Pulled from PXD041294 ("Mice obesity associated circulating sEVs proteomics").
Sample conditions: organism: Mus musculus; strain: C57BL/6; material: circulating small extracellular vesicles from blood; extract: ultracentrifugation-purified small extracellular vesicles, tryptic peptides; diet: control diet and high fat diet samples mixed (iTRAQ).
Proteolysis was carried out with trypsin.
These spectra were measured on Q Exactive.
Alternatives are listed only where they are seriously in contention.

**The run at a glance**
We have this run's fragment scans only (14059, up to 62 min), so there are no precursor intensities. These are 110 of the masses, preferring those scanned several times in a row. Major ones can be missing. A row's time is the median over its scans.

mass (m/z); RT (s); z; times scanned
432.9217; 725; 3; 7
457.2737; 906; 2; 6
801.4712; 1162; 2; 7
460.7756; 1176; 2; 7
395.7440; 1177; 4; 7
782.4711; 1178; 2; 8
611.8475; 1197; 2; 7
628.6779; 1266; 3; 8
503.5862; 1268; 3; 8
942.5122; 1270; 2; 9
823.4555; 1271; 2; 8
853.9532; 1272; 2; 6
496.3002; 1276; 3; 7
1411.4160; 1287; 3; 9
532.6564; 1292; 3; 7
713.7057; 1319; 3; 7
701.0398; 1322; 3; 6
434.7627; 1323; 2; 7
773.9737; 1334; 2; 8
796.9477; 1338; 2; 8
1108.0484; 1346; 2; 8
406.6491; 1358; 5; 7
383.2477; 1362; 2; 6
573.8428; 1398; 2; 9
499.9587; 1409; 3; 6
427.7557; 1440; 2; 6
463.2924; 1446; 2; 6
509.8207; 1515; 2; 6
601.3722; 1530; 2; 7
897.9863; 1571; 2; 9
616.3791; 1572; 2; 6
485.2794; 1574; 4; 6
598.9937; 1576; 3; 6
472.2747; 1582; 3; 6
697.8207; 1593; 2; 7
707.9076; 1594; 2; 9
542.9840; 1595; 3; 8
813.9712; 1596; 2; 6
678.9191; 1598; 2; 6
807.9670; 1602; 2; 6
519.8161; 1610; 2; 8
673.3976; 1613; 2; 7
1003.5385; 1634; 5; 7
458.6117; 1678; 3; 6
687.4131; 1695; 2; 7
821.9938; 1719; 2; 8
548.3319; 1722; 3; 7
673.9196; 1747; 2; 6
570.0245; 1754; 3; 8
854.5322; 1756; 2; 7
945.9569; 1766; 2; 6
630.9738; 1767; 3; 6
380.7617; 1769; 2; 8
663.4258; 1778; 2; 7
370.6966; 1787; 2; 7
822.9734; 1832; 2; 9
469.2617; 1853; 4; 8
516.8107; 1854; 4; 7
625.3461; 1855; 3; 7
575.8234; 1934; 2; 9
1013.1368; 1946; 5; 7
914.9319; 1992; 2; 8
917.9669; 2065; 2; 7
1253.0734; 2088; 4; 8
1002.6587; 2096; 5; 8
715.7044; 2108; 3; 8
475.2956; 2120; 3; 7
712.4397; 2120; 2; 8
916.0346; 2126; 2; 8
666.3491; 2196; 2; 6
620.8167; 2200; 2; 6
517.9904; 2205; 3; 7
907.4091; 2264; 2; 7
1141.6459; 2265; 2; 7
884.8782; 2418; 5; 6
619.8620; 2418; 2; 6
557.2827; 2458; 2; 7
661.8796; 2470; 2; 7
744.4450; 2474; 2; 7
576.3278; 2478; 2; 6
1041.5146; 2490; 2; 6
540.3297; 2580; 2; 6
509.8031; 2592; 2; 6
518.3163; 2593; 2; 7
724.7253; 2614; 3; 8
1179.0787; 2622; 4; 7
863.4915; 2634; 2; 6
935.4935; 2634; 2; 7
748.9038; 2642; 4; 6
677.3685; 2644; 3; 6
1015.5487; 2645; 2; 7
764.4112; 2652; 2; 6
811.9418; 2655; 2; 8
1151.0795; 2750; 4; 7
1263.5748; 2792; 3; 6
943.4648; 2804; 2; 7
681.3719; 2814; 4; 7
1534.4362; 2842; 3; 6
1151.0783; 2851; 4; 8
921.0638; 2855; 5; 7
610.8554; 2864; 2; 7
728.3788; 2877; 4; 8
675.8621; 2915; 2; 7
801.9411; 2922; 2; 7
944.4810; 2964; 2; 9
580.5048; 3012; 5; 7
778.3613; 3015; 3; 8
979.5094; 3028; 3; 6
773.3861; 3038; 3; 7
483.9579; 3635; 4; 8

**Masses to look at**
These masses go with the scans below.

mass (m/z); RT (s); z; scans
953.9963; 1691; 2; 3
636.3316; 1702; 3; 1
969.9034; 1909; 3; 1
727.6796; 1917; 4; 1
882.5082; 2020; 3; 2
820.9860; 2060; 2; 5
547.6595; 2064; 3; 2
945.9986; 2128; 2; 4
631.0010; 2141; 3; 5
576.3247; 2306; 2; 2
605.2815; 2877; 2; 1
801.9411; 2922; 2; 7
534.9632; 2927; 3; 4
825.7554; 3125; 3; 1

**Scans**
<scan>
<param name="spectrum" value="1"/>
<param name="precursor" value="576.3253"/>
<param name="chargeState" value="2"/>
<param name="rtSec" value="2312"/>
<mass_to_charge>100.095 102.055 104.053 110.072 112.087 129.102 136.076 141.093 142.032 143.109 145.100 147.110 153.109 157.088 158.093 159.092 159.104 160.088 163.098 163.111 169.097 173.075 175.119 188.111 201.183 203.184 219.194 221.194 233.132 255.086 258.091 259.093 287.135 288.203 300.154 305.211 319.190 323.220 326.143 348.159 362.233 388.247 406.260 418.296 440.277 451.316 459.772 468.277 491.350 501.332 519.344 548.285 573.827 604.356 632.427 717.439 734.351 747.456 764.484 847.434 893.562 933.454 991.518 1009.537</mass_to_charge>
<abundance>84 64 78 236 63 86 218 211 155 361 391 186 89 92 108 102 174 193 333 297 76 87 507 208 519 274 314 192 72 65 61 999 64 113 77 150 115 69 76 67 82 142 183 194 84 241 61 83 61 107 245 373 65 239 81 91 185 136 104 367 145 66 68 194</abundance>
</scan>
Fragment annotation: 175.119 -> y1 +R, 548.285 -> y4 +LME, 734.351 -> y6 +AD, 418.296 -> b1 +(itraq8)-L, 604.356 -> b3 +AD, 717.439 -> b4 +L, 158.093 -> y1-17, 287.135 -> y2-17, 102.055 -> immonium E, 104.053 -> immonium M, 112.087 -> immonium R-17, 305.211 -> whole tag
First choice: (itraq8)-LADLMER, probability 95%

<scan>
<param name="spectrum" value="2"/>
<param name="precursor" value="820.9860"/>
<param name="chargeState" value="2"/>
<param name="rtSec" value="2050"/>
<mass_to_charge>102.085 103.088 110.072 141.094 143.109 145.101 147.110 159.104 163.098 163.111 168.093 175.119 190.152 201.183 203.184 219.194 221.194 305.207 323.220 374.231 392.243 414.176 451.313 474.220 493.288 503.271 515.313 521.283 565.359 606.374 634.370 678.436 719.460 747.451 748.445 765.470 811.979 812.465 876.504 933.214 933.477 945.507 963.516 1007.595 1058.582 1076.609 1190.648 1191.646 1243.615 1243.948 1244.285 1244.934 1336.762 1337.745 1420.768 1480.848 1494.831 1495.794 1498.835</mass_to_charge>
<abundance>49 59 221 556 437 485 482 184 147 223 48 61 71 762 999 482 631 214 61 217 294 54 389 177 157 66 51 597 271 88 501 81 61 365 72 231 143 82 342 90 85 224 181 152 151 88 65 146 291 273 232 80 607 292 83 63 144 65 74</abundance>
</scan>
Fragment annotation: 451.313 -> y1 +K(itraq8), 565.359 -> y2 +N, 678.436 -> y3 +L, 765.470 -> y4 +S, 1007.595 -> y6 +LE, 392.243 -> b1 +(itraq8)-S, 521.283 -> b2 +E, 634.370 -> b3 +L, 747.451 -> b4 +L, 876.504 -> b5 +E, 963.516 -> b6 +S, 1076.609 -> b7 +L, 1190.648 -> b8 +N, 748.445 -> y4-17, 374.231 -> y4-18^2, 503.271 -> b2-18, 945.507 -> b6-18, 1058.582 -> b7-18, 493.288 -> a2, 606.374 -> a3, 719.460 -> a4, 811.979 -> precursor-18^2, 812.465 -> precursor-17^2
First choice: (itraq8)-SELLESLNK(itraq8), probability 99%

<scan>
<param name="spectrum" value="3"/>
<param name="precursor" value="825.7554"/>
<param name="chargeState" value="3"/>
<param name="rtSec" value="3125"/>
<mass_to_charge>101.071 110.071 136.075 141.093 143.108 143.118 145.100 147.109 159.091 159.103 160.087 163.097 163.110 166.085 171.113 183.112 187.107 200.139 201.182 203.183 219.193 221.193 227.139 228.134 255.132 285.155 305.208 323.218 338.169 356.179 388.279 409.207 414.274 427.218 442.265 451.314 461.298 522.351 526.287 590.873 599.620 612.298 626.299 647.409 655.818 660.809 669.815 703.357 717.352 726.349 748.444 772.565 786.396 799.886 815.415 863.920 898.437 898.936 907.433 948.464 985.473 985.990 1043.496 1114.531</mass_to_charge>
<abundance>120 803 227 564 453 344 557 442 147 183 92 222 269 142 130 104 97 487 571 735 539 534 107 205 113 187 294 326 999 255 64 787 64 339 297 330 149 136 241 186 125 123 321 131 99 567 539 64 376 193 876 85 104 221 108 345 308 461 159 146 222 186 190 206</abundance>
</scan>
Fragment annotation: 166.085 -> y1 +F, 442.265 -> b1 +(itraq8)-H, 1043.496 -> b7, 1114.531 -> b8 +A, 626.299 -> b9^2 +H, 669.815 -> b10^2 +S, 726.349 -> b11^2 +I, 799.886 -> b12^2 +F, 863.920 -> b13^2 +Q, 907.433 -> b14^2 +S, 985.473 -> b16^2 +VG, 660.809 -> b10-18^2, 717.352 -> b11-18^2, 898.437 -> b14-18^2, 898.936 -> b14-17^2, 948.464 -> b15-17^2, 414.274 -> a1, 285.155 -> int(GIN), 101.071 -> immonium Q, 110.071 -> immonium H, 305.208 -> whole tag
First choice: (itraq8)-HSLGDNDAHSIFQSVGINIF, probability 99%

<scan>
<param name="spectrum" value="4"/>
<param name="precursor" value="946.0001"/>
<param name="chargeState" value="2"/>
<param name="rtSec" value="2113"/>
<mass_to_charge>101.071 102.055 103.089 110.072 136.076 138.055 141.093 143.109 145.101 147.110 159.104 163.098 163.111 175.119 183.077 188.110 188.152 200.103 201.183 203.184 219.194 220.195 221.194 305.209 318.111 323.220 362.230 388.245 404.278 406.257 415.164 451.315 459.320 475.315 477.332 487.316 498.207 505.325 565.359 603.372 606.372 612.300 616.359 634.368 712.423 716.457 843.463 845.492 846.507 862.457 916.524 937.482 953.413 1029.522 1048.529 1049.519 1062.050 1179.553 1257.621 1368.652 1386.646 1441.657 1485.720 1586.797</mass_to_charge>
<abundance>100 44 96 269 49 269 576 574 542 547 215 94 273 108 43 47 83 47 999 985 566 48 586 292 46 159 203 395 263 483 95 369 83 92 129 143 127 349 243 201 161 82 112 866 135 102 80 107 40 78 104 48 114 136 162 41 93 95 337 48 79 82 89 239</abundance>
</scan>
Fragment annotation: 451.315 -> y1 +K(itraq8), 565.359 -> y2 +N, 712.423 -> y3 +F, 843.463 -> y4 +M, 1029.522 -> y6 +GE, 1257.621 -> y8 +PM, 1386.646 -> y9 +E, 1485.720 -> y10 +V, 406.257 -> b1 +(itraq8)-T, 505.325 -> b2 +V, 634.368 -> b3 +E, 862.457 -> b5 +PM, 1048.529 -> b7 +GE, 1179.553 -> b8 +M, 1368.652 -> y9-18, 487.316 -> b2-18, 616.359 -> b3-18, 477.332 -> a2, 606.372 -> a3, 937.482 -> precursor-17^2, 318.111 -> int(MGE), 415.164 -> int(EPMG), 102.055 -> immonium E, 305.209 -> whole tag
First choice: (itraq8)-TVEPMGEMFNK(itraq8), probability 99%

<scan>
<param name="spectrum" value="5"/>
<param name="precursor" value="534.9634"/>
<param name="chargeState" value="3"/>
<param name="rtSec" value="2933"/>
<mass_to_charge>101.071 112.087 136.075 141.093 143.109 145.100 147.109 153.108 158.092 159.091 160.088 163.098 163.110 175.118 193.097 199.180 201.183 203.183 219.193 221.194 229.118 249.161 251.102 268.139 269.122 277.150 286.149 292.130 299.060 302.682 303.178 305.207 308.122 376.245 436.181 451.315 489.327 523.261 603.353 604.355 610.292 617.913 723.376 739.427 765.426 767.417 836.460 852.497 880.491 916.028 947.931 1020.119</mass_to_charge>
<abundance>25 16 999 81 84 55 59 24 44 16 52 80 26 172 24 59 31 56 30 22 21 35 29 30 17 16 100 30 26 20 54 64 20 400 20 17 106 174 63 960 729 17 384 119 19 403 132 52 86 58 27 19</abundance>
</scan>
Fragment annotation: 175.118 -> y1 +R, 303.178 -> y2 +Q, 523.261 -> y4 +GY, 610.292 -> y5 +S, 723.376 -> y6 +I, 836.460 -> y7 +L, 376.245 -> b1 +(itraq8)-A, 489.327 -> b2 +I, 604.355 -> b3 +N(deam), 767.417 -> b4 +Y, 880.491 -> b5 +L, 158.092 -> y1-17, 286.149 -> y2-17, 739.427 -> a4, 229.118 -> int(IN(deam)), 292.130 -> int(YQ), 308.122 -> int(SGY), 436.181 -> int(SGYQ), 101.071 -> immonium Q, 112.087 -> immonium R-17, 136.075 -> immonium Y
First choice: (itraq8)-AIN(deam)YLISGYQR, probability 99%

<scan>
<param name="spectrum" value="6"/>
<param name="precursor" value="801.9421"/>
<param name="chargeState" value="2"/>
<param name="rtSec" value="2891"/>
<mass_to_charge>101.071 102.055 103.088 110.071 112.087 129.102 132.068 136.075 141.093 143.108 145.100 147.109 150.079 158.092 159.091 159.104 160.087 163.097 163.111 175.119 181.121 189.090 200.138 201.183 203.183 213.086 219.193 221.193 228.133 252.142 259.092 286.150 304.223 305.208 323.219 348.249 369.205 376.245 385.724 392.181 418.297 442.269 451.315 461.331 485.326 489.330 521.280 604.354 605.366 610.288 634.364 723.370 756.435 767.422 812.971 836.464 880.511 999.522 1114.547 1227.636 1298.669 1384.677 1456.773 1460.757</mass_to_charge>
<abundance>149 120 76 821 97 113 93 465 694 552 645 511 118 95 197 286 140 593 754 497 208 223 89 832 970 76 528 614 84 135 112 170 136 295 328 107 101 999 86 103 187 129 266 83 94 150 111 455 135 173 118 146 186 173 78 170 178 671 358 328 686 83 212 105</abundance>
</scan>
The same neutral mass as scan 5, at another charge. Recurring here: that scan's b2, b3, b4, b5, y1, y5, y6 and y7.
Fragment annotation: 175.119 -> y1 +R, 610.288 -> y5, 723.370 -> y6 +I, 836.464 -> y7 +L, 999.522 -> y8 +Y, 1114.547 -> y9 +N(deam), 1227.636 -> y10 +I, 376.245 -> b1 +(itraq8)-A, 489.330 -> b2 +I, 604.354 -> b3 +N(deam), 767.422 -> b4 +Y, 880.511 -> b5 +L, 158.092 -> y1-17, 286.150 -> y2-17, 348.249 -> a1, 461.331 -> a2, 392.181 -> int(IN(deam)Y), 101.071 -> immonium Q, 112.087 -> immonium R-17, 136.075 -> immonium Y
First choice: (itraq8)-AIN(deam)YLISGYQR, probability 99%

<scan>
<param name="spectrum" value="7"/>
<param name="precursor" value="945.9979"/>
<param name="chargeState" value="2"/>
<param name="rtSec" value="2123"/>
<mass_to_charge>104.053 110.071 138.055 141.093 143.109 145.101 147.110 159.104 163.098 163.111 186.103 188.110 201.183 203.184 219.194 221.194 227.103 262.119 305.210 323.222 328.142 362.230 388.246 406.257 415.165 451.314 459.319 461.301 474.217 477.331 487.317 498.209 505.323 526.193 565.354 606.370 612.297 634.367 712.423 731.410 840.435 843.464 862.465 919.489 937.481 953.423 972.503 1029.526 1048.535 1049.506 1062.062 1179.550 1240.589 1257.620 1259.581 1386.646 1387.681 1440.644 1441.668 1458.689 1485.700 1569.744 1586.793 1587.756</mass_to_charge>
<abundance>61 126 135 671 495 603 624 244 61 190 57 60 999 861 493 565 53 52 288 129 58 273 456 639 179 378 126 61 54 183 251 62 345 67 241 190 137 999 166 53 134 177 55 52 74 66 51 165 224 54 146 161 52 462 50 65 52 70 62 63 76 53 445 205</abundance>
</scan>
Same precursor as scan 4 and at about the same time. The peaks in common include scan 4's b8, y1, y2, y3, y4, y6, y8 and y9.
Fragment annotation: 451.314 -> y1 +K(itraq8), 565.354 -> y2 +N, 712.423 -> y3 +F, 843.464 -> y4 +M, 972.503 -> y5 +E, 1029.526 -> y6 +G, 1257.620 -> y8 +PM, 1386.646 -> y9 +E, 406.257 -> b1 +(itraq8)-T, 505.323 -> b2 +V, 634.367 -> b3 +E, 731.410 -> b4 +P, 862.465 -> b5 +M, 919.489 -> b6 +G, 1048.535 -> b7 +E, 1179.550 -> b8 +M, 1240.589 -> y8-17, 487.317 -> b2-18, 477.331 -> a2, 606.370 -> a3, 937.481 -> precursor-17^2, 104.053 -> immonium M, 305.210 -> whole tag
First choice: (itraq8)-TVEPMGEMFNK(itraq8), probability 99%

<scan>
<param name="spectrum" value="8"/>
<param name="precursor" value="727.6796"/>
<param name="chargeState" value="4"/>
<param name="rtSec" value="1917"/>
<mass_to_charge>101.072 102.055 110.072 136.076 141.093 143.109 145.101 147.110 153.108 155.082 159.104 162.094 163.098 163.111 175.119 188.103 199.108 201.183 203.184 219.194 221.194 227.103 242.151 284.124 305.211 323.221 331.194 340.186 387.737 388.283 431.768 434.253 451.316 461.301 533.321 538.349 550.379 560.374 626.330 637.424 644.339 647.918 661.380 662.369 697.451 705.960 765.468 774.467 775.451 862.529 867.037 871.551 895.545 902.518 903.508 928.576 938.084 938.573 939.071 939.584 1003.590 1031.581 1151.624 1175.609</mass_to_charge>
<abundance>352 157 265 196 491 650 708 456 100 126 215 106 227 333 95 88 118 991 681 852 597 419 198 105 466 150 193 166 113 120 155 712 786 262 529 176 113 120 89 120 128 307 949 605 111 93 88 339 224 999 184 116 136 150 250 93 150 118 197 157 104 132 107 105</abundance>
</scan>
Fragment annotation: 451.316 -> y1 +K(itraq8), 550.379 -> y2 +V, 637.424 -> y3 +S, 765.468 -> y5 +GA, 862.529 -> y6 +P, 431.768 -> y6^2, 647.918 -> y7^2 +K(itraq8), 697.451 -> y8^2 +V, 867.037 -> y11^2 +PEL, 895.545 -> y12^2 +G, 939.071 -> y13^2 +S, 1003.590 -> y14^2 +E, 434.253 -> b1 +(itraq8)-E, 533.321 -> b2 +V, 661.380 -> b3 +Q, 774.467 -> b4 +L, 902.518 -> b5 +Q, 1031.581 -> b6 +E, 1175.609 -> b8 +SG, 284.124 -> int(GPE), 340.186 -> int(PEL), 871.551 -> int(PELVK(itraq8)), 101.072 -> immonium Q, 102.055 -> immonium E, 305.211 -> whole tag
First choice: (itraq8)-EVQLQESGPELVK(itraq8)PGASVK(itraq8), probability 85%; else (itraq8)-EVQLQQSGPELVK(itraq8)PGASVK(itraq8) selected as M+1, probability 15%
The evidence is split between these peptides.

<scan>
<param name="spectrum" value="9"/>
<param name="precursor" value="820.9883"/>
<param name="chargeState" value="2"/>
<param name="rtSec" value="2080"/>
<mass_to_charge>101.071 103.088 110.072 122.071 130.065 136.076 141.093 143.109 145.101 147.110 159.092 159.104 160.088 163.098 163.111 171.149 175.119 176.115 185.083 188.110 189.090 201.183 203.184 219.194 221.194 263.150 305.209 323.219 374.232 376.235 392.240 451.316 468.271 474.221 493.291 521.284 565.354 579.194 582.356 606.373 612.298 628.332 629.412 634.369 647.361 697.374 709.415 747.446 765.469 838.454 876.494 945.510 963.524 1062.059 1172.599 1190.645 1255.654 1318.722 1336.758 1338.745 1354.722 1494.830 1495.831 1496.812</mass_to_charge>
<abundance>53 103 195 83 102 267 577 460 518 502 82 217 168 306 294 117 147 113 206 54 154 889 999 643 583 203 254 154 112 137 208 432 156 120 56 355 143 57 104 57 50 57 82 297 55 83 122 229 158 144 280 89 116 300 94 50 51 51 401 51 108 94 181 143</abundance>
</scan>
Same precursor as scan 2. Shared peaks include that scan's b3, b4, b5, b6, b8, y1, y2 and y4.
Fragment annotation: 451.316 -> y1 +K(itraq8), 565.354 -> y2 +N, 765.469 -> y4 +SL, 392.240 -> b1 +(itraq8)-S, 521.284 -> b2 +E, 634.369 -> b3 +L, 747.446 -> b4 +L, 876.494 -> b5 +E, 963.524 -> b6 +S, 1190.645 -> b8 +LN, 374.232 -> y4-18^2, 945.510 -> b6-18, 493.291 -> a2, 606.373 -> a3, 305.209 -> whole tag
First choice: (itraq8)-SELLESLNK(itraq8), probability 99%

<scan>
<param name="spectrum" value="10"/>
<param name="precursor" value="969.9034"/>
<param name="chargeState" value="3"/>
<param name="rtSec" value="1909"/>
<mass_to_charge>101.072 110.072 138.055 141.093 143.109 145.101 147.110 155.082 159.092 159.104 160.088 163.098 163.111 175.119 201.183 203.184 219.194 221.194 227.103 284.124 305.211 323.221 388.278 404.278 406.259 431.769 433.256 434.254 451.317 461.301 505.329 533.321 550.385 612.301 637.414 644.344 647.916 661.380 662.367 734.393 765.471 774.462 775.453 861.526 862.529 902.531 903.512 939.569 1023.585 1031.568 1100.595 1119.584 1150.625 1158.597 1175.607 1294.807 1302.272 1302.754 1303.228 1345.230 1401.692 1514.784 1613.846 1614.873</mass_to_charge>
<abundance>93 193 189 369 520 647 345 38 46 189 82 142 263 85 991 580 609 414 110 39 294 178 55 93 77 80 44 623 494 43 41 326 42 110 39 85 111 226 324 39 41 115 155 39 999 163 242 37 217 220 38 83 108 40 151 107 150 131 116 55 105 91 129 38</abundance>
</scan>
Same neutral mass as scan 8, in a different charge state and at about the same time. Recurring here: that scan's b8, y1, y2, y3, y5, y6, y6^2 and y7^2.
Fragment annotation: 451.317 -> y1 +K(itraq8), 550.385 -> y2 +V, 637.414 -> y3 +S, 765.471 -> y5 +GA, 862.529 -> y6 +P, 431.769 -> y6^2, 1294.807 -> y7 +K(itraq8), 647.916 -> y7^2, 434.254 -> b1 +(itraq8)-E, 533.321 -> b2 +V, 661.380 -> b3 +Q, 774.462 -> b4 +L, 902.531 -> b5 +Q, 1031.568 -> b6 +E, 1175.607 -> b8 +SG, 1401.692 -> b10 +PE, 1514.784 -> b11 +L, 1613.846 -> b12 +V, 1023.585 -> b13^2 +K(itraq8), 644.344 -> b3-17, 1100.595 -> b7-18, 1158.597 -> b8-17, 406.259 -> a1, 505.329 -> a2, 284.124 -> int(GPE), 101.072 -> immonium Q, 305.211 -> whole tag
First choice: (itraq8)-EVQLQESGPELVK(itraq8)PGASVK(itraq8), probability 99%

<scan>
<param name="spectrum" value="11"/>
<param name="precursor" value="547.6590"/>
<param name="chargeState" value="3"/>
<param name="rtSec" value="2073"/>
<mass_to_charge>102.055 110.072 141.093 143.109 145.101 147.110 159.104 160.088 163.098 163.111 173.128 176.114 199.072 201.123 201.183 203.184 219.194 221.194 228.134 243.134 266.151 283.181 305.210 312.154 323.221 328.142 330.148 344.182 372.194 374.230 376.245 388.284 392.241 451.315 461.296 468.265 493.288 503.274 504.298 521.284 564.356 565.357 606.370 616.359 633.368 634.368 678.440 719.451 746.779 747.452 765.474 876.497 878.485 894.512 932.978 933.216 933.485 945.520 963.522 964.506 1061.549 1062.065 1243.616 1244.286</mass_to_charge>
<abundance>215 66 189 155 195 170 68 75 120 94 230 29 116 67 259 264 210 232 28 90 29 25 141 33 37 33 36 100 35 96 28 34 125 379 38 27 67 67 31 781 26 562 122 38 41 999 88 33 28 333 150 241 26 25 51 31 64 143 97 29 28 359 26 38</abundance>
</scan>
The same neutral mass as scan 2, at another charge and at about the same time. Recurring here: that scan's b3, b4, b5, b6, y1, y2, y3 and y4.
Fragment annotation: 451.315 -> y1 +K(itraq8), 565.357 -> y2 +N, 283.181 -> y2^2, 678.440 -> y3 +L, 765.474 -> y4 +S, 894.512 -> y5 +E, 504.298 -> y6^2 +L, 392.241 -> b1 +(itraq8)-S, 521.284 -> b2 +E, 634.368 -> b3 +L, 747.452 -> b4 +L, 876.497 -> b5 +E, 963.522 -> b6 +S, 374.230 -> y4-18^2, 503.274 -> b2-18, 616.359 -> b3-18, 945.520 -> b6-18, 493.288 -> a2, 606.370 -> a3, 719.451 -> a4, 173.128 -> int(SL-28), 201.123 -> int(SL), 228.134 -> int(LN), 243.134 -> int(EL), 102.055 -> immonium E, 305.210 -> whole tag
First choice: (itraq8)-SELLESLNK(itraq8), probability 99%

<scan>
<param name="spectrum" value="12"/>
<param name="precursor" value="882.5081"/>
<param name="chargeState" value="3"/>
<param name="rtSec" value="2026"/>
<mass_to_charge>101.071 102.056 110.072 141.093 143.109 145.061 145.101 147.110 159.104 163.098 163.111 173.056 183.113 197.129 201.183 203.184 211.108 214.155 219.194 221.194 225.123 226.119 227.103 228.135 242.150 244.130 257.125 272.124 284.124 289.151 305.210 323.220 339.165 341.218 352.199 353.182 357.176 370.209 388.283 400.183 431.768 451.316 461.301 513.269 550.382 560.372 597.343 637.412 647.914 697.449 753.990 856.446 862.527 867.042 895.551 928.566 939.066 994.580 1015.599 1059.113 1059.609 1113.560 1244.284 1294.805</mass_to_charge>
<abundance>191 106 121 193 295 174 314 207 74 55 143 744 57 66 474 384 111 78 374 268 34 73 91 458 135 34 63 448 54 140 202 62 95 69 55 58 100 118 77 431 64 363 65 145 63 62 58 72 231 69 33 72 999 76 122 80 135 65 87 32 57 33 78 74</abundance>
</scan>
Compared with scan 10, this peptide measures about 262.19 Da lighter. Recurring here: scan 10's y1, y2, y3, y6, y6^2, y7 and y7^2.
Fragment annotation: 451.316 -> y1 +K(itraq8), 550.382 -> y2 +V, 637.412 -> y3 +S, 862.527 -> y6 +PGA, 431.768 -> y6^2, 1294.805 -> y7 +K(itraq8), 647.914 -> y7^2, 697.449 -> y8^2 +V, 753.990 -> y9^2 +L, 867.042 -> y11^2 +PE, 895.551 -> y12^2 +G, 939.066 -> y13^2 +S, 994.580 -> y14-18^2, 1059.113 -> y15-17^2, 226.119 -> int(PGA), 284.124 -> int(GPE), 341.218 -> int(VQL), 370.209 -> int(QLQ), 101.071 -> immonium Q, 102.056 -> immonium E, 305.210 -> whole tag, 1059.609 -> y15-17^2 13C
First choice: (ac)-EVQLQESGPELVK(itraq8)PGASVK(itraq8), probability 90%

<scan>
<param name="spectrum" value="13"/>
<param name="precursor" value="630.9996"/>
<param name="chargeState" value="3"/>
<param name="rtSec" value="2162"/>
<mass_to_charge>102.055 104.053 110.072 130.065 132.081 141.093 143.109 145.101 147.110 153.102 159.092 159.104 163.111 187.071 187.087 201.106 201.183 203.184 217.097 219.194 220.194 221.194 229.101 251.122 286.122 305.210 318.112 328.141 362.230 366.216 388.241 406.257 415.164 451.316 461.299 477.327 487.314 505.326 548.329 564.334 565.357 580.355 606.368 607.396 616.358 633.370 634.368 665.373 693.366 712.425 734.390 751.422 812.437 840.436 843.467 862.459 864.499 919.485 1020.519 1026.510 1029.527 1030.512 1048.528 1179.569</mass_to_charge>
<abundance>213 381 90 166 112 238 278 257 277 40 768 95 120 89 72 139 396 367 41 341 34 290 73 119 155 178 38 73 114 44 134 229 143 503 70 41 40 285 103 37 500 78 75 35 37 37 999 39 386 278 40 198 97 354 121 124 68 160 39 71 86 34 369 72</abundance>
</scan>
The same neutral mass as scan 7, in a different charge state. Recurring here: that scan's b6, b7, b8, y1, y2, y3, y4 and y6.
Fragment annotation: 451.316 -> y1 +K(itraq8), 565.357 -> y2 +N, 712.425 -> y3 +F, 843.467 -> y4 +M, 1029.527 -> y6 +GE, 406.257 -> b1 +(itraq8)-T, 505.326 -> b2 +V, 634.368 -> b3 +E, 862.459 -> b5 +PM, 919.485 -> b6 +G, 1048.528 -> b7 +E, 1179.569 -> b8 +M, 548.329 -> y2-17, 487.314 -> b2-18, 616.358 -> b3-18, 1030.512 -> b7-18, 477.327 -> a2, 606.368 -> a3, 286.122 -> int(PMG), 318.112 -> int(MGE), 415.164 -> int(EPMG), 102.055 -> immonium E, 104.053 -> immonium M, 305.210 -> whole tag
First choice: (itraq8)-TVEPMGEMFNK(itraq8), probability 99%

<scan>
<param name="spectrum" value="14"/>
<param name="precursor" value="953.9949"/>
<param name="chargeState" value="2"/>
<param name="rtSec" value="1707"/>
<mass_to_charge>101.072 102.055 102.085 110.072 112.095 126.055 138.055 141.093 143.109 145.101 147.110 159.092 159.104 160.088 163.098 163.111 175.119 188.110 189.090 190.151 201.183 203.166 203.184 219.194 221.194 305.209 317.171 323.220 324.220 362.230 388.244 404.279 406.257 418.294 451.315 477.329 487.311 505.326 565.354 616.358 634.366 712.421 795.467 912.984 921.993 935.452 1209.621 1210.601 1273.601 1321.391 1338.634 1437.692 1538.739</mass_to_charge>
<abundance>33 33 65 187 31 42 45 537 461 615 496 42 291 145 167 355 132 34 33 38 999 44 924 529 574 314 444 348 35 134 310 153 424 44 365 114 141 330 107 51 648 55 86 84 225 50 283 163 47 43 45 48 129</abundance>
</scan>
Compared with scan 4, this peptide measures about 15.99 Da heavier. Recurring here: that scan's b1, b2, b3, y1, y2 and y3. Shifted by that mass: that scan's y8 to 1273.601.
Fragment annotation: 451.315 -> y1 +K(itraq8), 565.354 -> y2 +N, 712.421 -> y3 +F, 1273.601 -> y8, 406.257 -> b1 +(itraq8)-T, 505.326 -> b2 +V, 634.366 -> b3 +E, 487.311 -> b2-18, 616.358 -> b3-18, 477.329 -> a2, 921.993 -> precursor-64^2, 102.055 -> immonium E, 305.209 -> whole tag
First choice: (itraq8)-TVEPM(ox)GEMFNK(itraq8), probability 55%; else (itraq8)-TVEPMGEM(ox)FNK(itraq8), probability 40%
Same sequence; the site is what is uncertain.

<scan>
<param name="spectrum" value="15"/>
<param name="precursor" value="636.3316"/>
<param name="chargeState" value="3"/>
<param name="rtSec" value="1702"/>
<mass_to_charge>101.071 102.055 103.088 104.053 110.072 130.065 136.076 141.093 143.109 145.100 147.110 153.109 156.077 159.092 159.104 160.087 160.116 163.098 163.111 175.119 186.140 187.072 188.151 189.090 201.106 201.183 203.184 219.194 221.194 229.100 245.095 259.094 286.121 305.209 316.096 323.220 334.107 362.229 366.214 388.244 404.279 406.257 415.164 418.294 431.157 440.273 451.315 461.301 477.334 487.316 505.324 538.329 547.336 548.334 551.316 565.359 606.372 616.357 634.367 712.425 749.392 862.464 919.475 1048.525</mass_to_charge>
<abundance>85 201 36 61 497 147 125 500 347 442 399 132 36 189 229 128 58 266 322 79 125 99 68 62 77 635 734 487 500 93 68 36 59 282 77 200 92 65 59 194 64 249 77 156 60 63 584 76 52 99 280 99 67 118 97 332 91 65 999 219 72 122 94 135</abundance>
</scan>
Relative to scan 4, this peptide measures about 15.99 Da heavier. Shared peaks include that scan's b1, b2, b3, b5, b7, y1, y2 and y3.
Fragment annotation: 451.315 -> y1 +K(itraq8), 565.359 -> y2 +N, 712.425 -> y3 +F, 406.257 -> b1 +(itraq8)-T, 505.324 -> b2 +V, 634.367 -> b3 +E, 862.464 -> b5 +PM, 919.475 -> b6 +G, 1048.525 -> b7 +E, 548.334 -> y2-17, 487.316 -> b2-18, 616.357 -> b3-18, 477.334 -> a2, 606.372 -> a3, 286.121 -> int(PMG), 316.096 -> int(GEM(ox)-18), 334.107 -> int(GEM(ox)), 415.164 -> int(EPMG), 102.055 -> immonium E, 104.053 -> immonium M, 305.209 -> whole tag
First choice: (itraq8)-TVEPMGEM(ox)FNK(itraq8), probability 99%

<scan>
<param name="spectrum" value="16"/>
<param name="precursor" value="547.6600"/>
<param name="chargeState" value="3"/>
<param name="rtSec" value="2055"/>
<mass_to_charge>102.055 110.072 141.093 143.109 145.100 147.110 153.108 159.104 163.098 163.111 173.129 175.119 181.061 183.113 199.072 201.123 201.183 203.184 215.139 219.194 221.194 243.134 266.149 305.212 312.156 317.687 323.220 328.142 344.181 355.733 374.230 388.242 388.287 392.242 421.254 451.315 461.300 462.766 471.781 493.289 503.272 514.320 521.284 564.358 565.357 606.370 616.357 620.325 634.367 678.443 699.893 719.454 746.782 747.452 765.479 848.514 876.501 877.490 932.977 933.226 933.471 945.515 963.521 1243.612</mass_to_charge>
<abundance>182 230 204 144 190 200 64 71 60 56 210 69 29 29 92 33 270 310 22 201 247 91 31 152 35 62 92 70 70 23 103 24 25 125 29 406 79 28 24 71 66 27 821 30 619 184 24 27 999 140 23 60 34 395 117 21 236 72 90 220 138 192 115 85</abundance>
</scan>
The same neutral mass as scan 2, at another charge and at about the same time. The peaks in common include scan 2's b3, b4, b5, b6, y1, y2, y3 and y4.
Fragment annotation: 451.315 -> y1 +K(itraq8), 565.357 -> y2 +N, 678.443 -> y3 +L, 765.479 -> y4 +S, 392.242 -> b1 +(itraq8)-S, 521.284 -> b2 +E, 634.367 -> b3 +L, 747.452 -> b4 +L, 876.501 -> b5 +E, 963.521 -> b6 +S, 374.230 -> y4-18^2, 877.490 -> y5-17, 503.272 -> b2-18, 616.357 -> b3-18, 945.515 -> b6-18, 493.289 -> a2, 606.370 -> a3, 719.454 -> a4, 173.129 -> int(SL-28), 183.113 -> int(SL-18), 201.123 -> int(SL), 215.139 -> int(EL-28), 243.134 -> int(EL), 102.055 -> immonium E, 305.212 -> whole tag
First choice: (itraq8)-SELLESLNK(itraq8), probability 99%

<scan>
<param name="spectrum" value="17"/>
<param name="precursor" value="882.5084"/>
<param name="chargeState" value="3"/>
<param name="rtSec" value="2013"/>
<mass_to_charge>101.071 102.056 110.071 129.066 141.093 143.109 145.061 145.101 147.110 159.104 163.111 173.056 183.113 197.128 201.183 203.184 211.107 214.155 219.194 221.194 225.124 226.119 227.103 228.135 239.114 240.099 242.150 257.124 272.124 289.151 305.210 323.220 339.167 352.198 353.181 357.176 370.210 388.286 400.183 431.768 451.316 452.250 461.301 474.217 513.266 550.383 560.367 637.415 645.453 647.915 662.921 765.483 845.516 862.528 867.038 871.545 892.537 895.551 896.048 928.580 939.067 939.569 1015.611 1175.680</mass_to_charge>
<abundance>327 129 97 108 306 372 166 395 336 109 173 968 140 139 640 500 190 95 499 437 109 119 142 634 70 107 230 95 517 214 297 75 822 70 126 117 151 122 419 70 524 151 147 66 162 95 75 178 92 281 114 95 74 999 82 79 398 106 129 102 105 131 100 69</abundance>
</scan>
The same precursor as scan 12 and at about the same time. The peaks in common include that scan's y2, y3, y6, y6^2, y7^2, y11^2, y12^2 and y13^2.
Fragment annotation: 451.316 -> y1 +K(itraq8), 550.383 -> y2 +V, 637.415 -> y3 +S, 862.528 -> y6 +PGA, 431.768 -> y6^2, 647.915 -> y7^2 +K(itraq8), 867.038 -> y11^2, 895.551 -> y12^2 +G, 939.067 -> y13^2 +S, 101.071 -> immonium Q, 102.056 -> immonium E, 305.210 -> whole tag, 896.048 -> y12^2 13C, 939.569 -> y13^2 13C
First choice: (ac)-EVQLQESGPELVK(itraq8)PGASVK(itraq8), probability 90%

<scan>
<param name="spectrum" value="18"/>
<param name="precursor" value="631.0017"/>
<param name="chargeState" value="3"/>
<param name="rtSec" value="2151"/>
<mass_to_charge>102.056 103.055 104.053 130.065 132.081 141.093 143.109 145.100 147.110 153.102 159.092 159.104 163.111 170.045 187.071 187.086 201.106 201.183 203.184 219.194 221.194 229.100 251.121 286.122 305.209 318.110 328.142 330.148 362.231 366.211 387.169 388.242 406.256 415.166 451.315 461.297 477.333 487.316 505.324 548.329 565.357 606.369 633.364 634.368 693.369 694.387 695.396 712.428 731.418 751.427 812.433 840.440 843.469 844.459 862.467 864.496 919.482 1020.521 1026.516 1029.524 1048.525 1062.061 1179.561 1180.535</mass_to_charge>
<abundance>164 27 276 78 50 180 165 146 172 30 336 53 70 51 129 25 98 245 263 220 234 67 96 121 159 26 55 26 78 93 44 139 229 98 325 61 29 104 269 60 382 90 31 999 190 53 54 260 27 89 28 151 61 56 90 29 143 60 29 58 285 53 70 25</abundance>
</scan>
Same neutral mass as scan 7, at another charge and at about the same time. The peaks in common include scan 7's b6, b7, b8, y1, y2, y3, y4 and y6.
Fragment annotation: 451.315 -> y1 +K(itraq8), 565.357 -> y2 +N, 712.428 -> y3 +F, 843.469 -> y4 +M, 1029.524 -> y6 +GE, 406.256 -> b1 +(itraq8)-T, 505.324 -> b2 +V, 634.368 -> b3 +E, 731.418 -> b4 +P, 862.467 -> b5 +M, 919.482 -> b6 +G, 1048.525 -> b7 +E, 1179.561 -> b8 +M, 548.329 -> y2-17, 695.396 -> y3-17, 487.316 -> b2-18, 844.459 -> b5-18, 477.333 -> a2, 606.369 -> a3, 1020.521 -> a7, 187.071 -> int(GE), 201.106 -> int(PM-28), 229.100 -> int(PM), 286.122 -> int(PMG), 318.110 -> int(MGE), 102.056 -> immonium E, 104.053 -> immonium M, 305.209 -> whole tag
First choice: (itraq8)-TVEPMGEMFNK(itraq8), probability 99%

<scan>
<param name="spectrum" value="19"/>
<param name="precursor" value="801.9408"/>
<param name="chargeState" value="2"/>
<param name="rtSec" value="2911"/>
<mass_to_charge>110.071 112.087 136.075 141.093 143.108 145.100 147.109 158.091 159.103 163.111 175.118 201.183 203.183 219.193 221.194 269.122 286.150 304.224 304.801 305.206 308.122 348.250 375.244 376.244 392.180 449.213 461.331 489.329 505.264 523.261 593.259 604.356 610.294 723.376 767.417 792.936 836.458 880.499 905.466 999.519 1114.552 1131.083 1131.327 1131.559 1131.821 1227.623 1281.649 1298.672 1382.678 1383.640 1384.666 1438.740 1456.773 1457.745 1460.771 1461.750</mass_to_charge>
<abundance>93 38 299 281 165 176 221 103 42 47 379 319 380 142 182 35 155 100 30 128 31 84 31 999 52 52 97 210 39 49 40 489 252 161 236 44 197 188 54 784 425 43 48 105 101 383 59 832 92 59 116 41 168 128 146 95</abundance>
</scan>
Same neutral mass as scan 5, at another charge and at about the same time. Shared peaks include that scan's b3, b4, b5, y1, y4, y5, y6 and y7.
Fragment annotation: 175.118 -> y1 +R, 523.261 -> y4 +GYQ, 610.294 -> y5 +S, 723.376 -> y6 +I, 836.458 -> y7 +L, 999.519 -> y8 +Y, 1114.552 -> y9 +N(deam), 1227.623 -> y10 +I, 376.244 -> b1 +(itraq8)-A, 489.329 -> b2 +I, 604.356 -> b3 +N(deam), 767.417 -> b4 +Y, 880.499 -> b5 +L, 158.091 -> y1-17, 286.150 -> y2-17, 449.213 -> y3-17, 593.259 -> y5-17, 348.250 -> a1, 461.331 -> a2, 792.936 -> precursor-18^2, 308.122 -> int(SGY), 392.180 -> int(IN(deam)Y), 505.264 -> int(IN(deam)YL), 112.087 -> immonium R-17, 136.075 -> immonium Y
First choice: (itraq8)-AIN(deam)YLISGYQR, probability 99%

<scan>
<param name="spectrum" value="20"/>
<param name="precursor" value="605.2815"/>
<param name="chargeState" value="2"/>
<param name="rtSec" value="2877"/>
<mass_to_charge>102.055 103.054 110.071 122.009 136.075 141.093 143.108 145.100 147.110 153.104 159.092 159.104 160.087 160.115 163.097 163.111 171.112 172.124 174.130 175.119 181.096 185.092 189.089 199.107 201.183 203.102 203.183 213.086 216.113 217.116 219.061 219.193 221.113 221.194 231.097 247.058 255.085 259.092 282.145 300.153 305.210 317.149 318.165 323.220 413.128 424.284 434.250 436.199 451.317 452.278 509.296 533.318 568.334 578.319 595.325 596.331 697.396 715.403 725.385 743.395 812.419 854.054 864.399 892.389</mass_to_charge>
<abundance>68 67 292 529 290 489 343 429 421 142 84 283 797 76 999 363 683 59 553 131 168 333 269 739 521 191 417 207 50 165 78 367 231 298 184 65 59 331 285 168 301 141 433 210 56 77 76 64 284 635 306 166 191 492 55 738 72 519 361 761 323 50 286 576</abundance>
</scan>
Fragment annotation: 221.113 -> y2 +TT, 318.165 -> y3 +P, 452.278 -> b1 +[+304.2054]-F, 509.296 -> b2 +G, 596.331 -> b3 +S, 743.395 -> b4 +F, 892.389 -> b5 +C[+45.9877], 102.055 -> y1-18, 203.102 -> y2-18, 300.153 -> y3-18, 578.319 -> b3-18, 725.385 -> b4-18, 424.284 -> a1, 568.334 -> a3, 715.403 -> a4, 864.399 -> a5, 305.210 -> whole tag
First choice: [+304.2054]-FGSFC[+45.9877]PTT, probability 85%

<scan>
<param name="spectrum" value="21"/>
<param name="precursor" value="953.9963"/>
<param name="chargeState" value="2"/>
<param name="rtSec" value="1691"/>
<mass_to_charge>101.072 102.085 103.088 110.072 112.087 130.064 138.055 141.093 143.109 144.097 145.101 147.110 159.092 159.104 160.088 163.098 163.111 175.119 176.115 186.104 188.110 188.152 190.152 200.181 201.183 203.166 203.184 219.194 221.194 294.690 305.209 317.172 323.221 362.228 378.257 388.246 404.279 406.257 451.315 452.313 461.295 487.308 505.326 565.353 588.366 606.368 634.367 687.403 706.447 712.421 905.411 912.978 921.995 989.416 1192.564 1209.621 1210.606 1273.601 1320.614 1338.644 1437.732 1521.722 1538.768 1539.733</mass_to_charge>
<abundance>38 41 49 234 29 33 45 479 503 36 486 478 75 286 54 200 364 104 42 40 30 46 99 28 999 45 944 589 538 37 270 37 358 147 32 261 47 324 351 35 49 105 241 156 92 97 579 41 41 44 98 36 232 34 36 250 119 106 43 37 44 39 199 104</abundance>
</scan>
The same neutral mass as scan 15, in a different charge state and at about the same time. A modification may sit on another residue here, which would move the fragments between the two sites. Shared peaks include scan 15's b1, b2, b3, y1, y2 and y3.
Fragment annotation: 451.315 -> y1 +K(itraq8), 565.353 -> y2 +N, 712.421 -> y3 +F, 1273.601 -> y8, 406.257 -> b1 +(itraq8)-T, 505.326 -> b2 +V, 634.367 -> b3 +E, 1209.621 -> y8-64, 1437.732 -> y10-64, 487.308 -> b2-18, 378.257 -> a1, 606.368 -> a3, 921.995 -> precursor-64^2, 305.209 -> whole tag
First choice: (itraq8)-TVEPM(ox)GEMFNK(itraq8), probability 65%; else (itraq8)-TVEPMGEM(ox)FNK(itraq8), probability 35%
Same sequence; the site is what is uncertain.

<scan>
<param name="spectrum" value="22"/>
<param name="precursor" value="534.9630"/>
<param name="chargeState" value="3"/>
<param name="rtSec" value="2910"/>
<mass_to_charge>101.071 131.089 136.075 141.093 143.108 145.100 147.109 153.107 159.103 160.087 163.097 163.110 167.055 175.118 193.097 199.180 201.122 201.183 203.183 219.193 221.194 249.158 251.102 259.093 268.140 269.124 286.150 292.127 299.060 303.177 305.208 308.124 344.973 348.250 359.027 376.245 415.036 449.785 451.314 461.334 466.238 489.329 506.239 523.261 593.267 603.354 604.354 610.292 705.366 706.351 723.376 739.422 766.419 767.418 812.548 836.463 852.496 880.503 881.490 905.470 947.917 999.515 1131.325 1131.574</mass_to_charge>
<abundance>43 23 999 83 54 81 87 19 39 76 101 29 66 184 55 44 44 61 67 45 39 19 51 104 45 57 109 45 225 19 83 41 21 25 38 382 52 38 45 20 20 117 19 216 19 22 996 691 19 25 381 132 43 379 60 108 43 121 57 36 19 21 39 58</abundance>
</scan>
The same neutral mass as scan 19, in a different charge state and at about the same time. The peaks in common include scan 19's b4, b5, y1, y4, y5, y6, y7 and y8.
Fragment annotation: 175.118 -> y1 +R, 303.177 -> y2 +Q, 466.238 -> y3 +Y, 523.261 -> y4 +G, 610.292 -> y5 +S, 723.376 -> y6 +I, 836.463 -> y7 +L, 999.515 -> y8 +Y, 376.245 -> b1 +(itraq8)-A, 489.329 -> b2 +I, 604.354 -> b3 +N(deam), 767.418 -> b4 +Y, 880.503 -> b5 +L, 286.150 -> y2-17, 506.239 -> y4-17, 593.267 -> y5-17, 705.366 -> y6-18, 706.351 -> y6-17, 348.250 -> a1, 461.334 -> a2, 739.422 -> a4, 201.122 -> int(IS), 292.127 -> int(YQ), 308.124 -> int(SGY), 101.071 -> immonium Q, 136.075 -> immonium Y, 305.208 -> whole tag
First choice: (itraq8)-AIN(deam)YLISGYQR, probability 99%

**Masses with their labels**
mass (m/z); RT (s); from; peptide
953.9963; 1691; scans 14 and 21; (itraq8)-TVEPM(ox)GEMFNK(itraq8) (site uncertain)
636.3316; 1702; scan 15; (itraq8)-TVEPMGEM(ox)FNK(itraq8)
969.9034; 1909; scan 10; (itraq8)-EVQLQESGPELVK(itraq8)PGASVK(itraq8)
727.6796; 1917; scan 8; (itraq8)-EVQLQESGPELVK(itraq8)PGASVK(itraq8)
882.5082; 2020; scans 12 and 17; (ac)-EVQLQESGPELVK(itraq8)PGASVK(itraq8)
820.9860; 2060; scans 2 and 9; (itraq8)-SELLESLNK(itraq8)
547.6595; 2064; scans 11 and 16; (itraq8)-SELLESLNK(itraq8)
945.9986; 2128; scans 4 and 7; (itraq8)-TVEPMGEMFNK(itraq8)
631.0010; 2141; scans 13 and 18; (itraq8)-TVEPMGEMFNK(itraq8)
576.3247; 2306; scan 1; (itraq8)-LADLMER
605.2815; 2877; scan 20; [+304.2054]-FGSFC[+45.9877]PTT
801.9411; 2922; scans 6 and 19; (itraq8)-AIN(deam)YLISGYQR
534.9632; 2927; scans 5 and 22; (itraq8)-AIN(deam)YLISGYQR
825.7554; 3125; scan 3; (itraq8)-HSLGDNDAHSIFQSVGINIF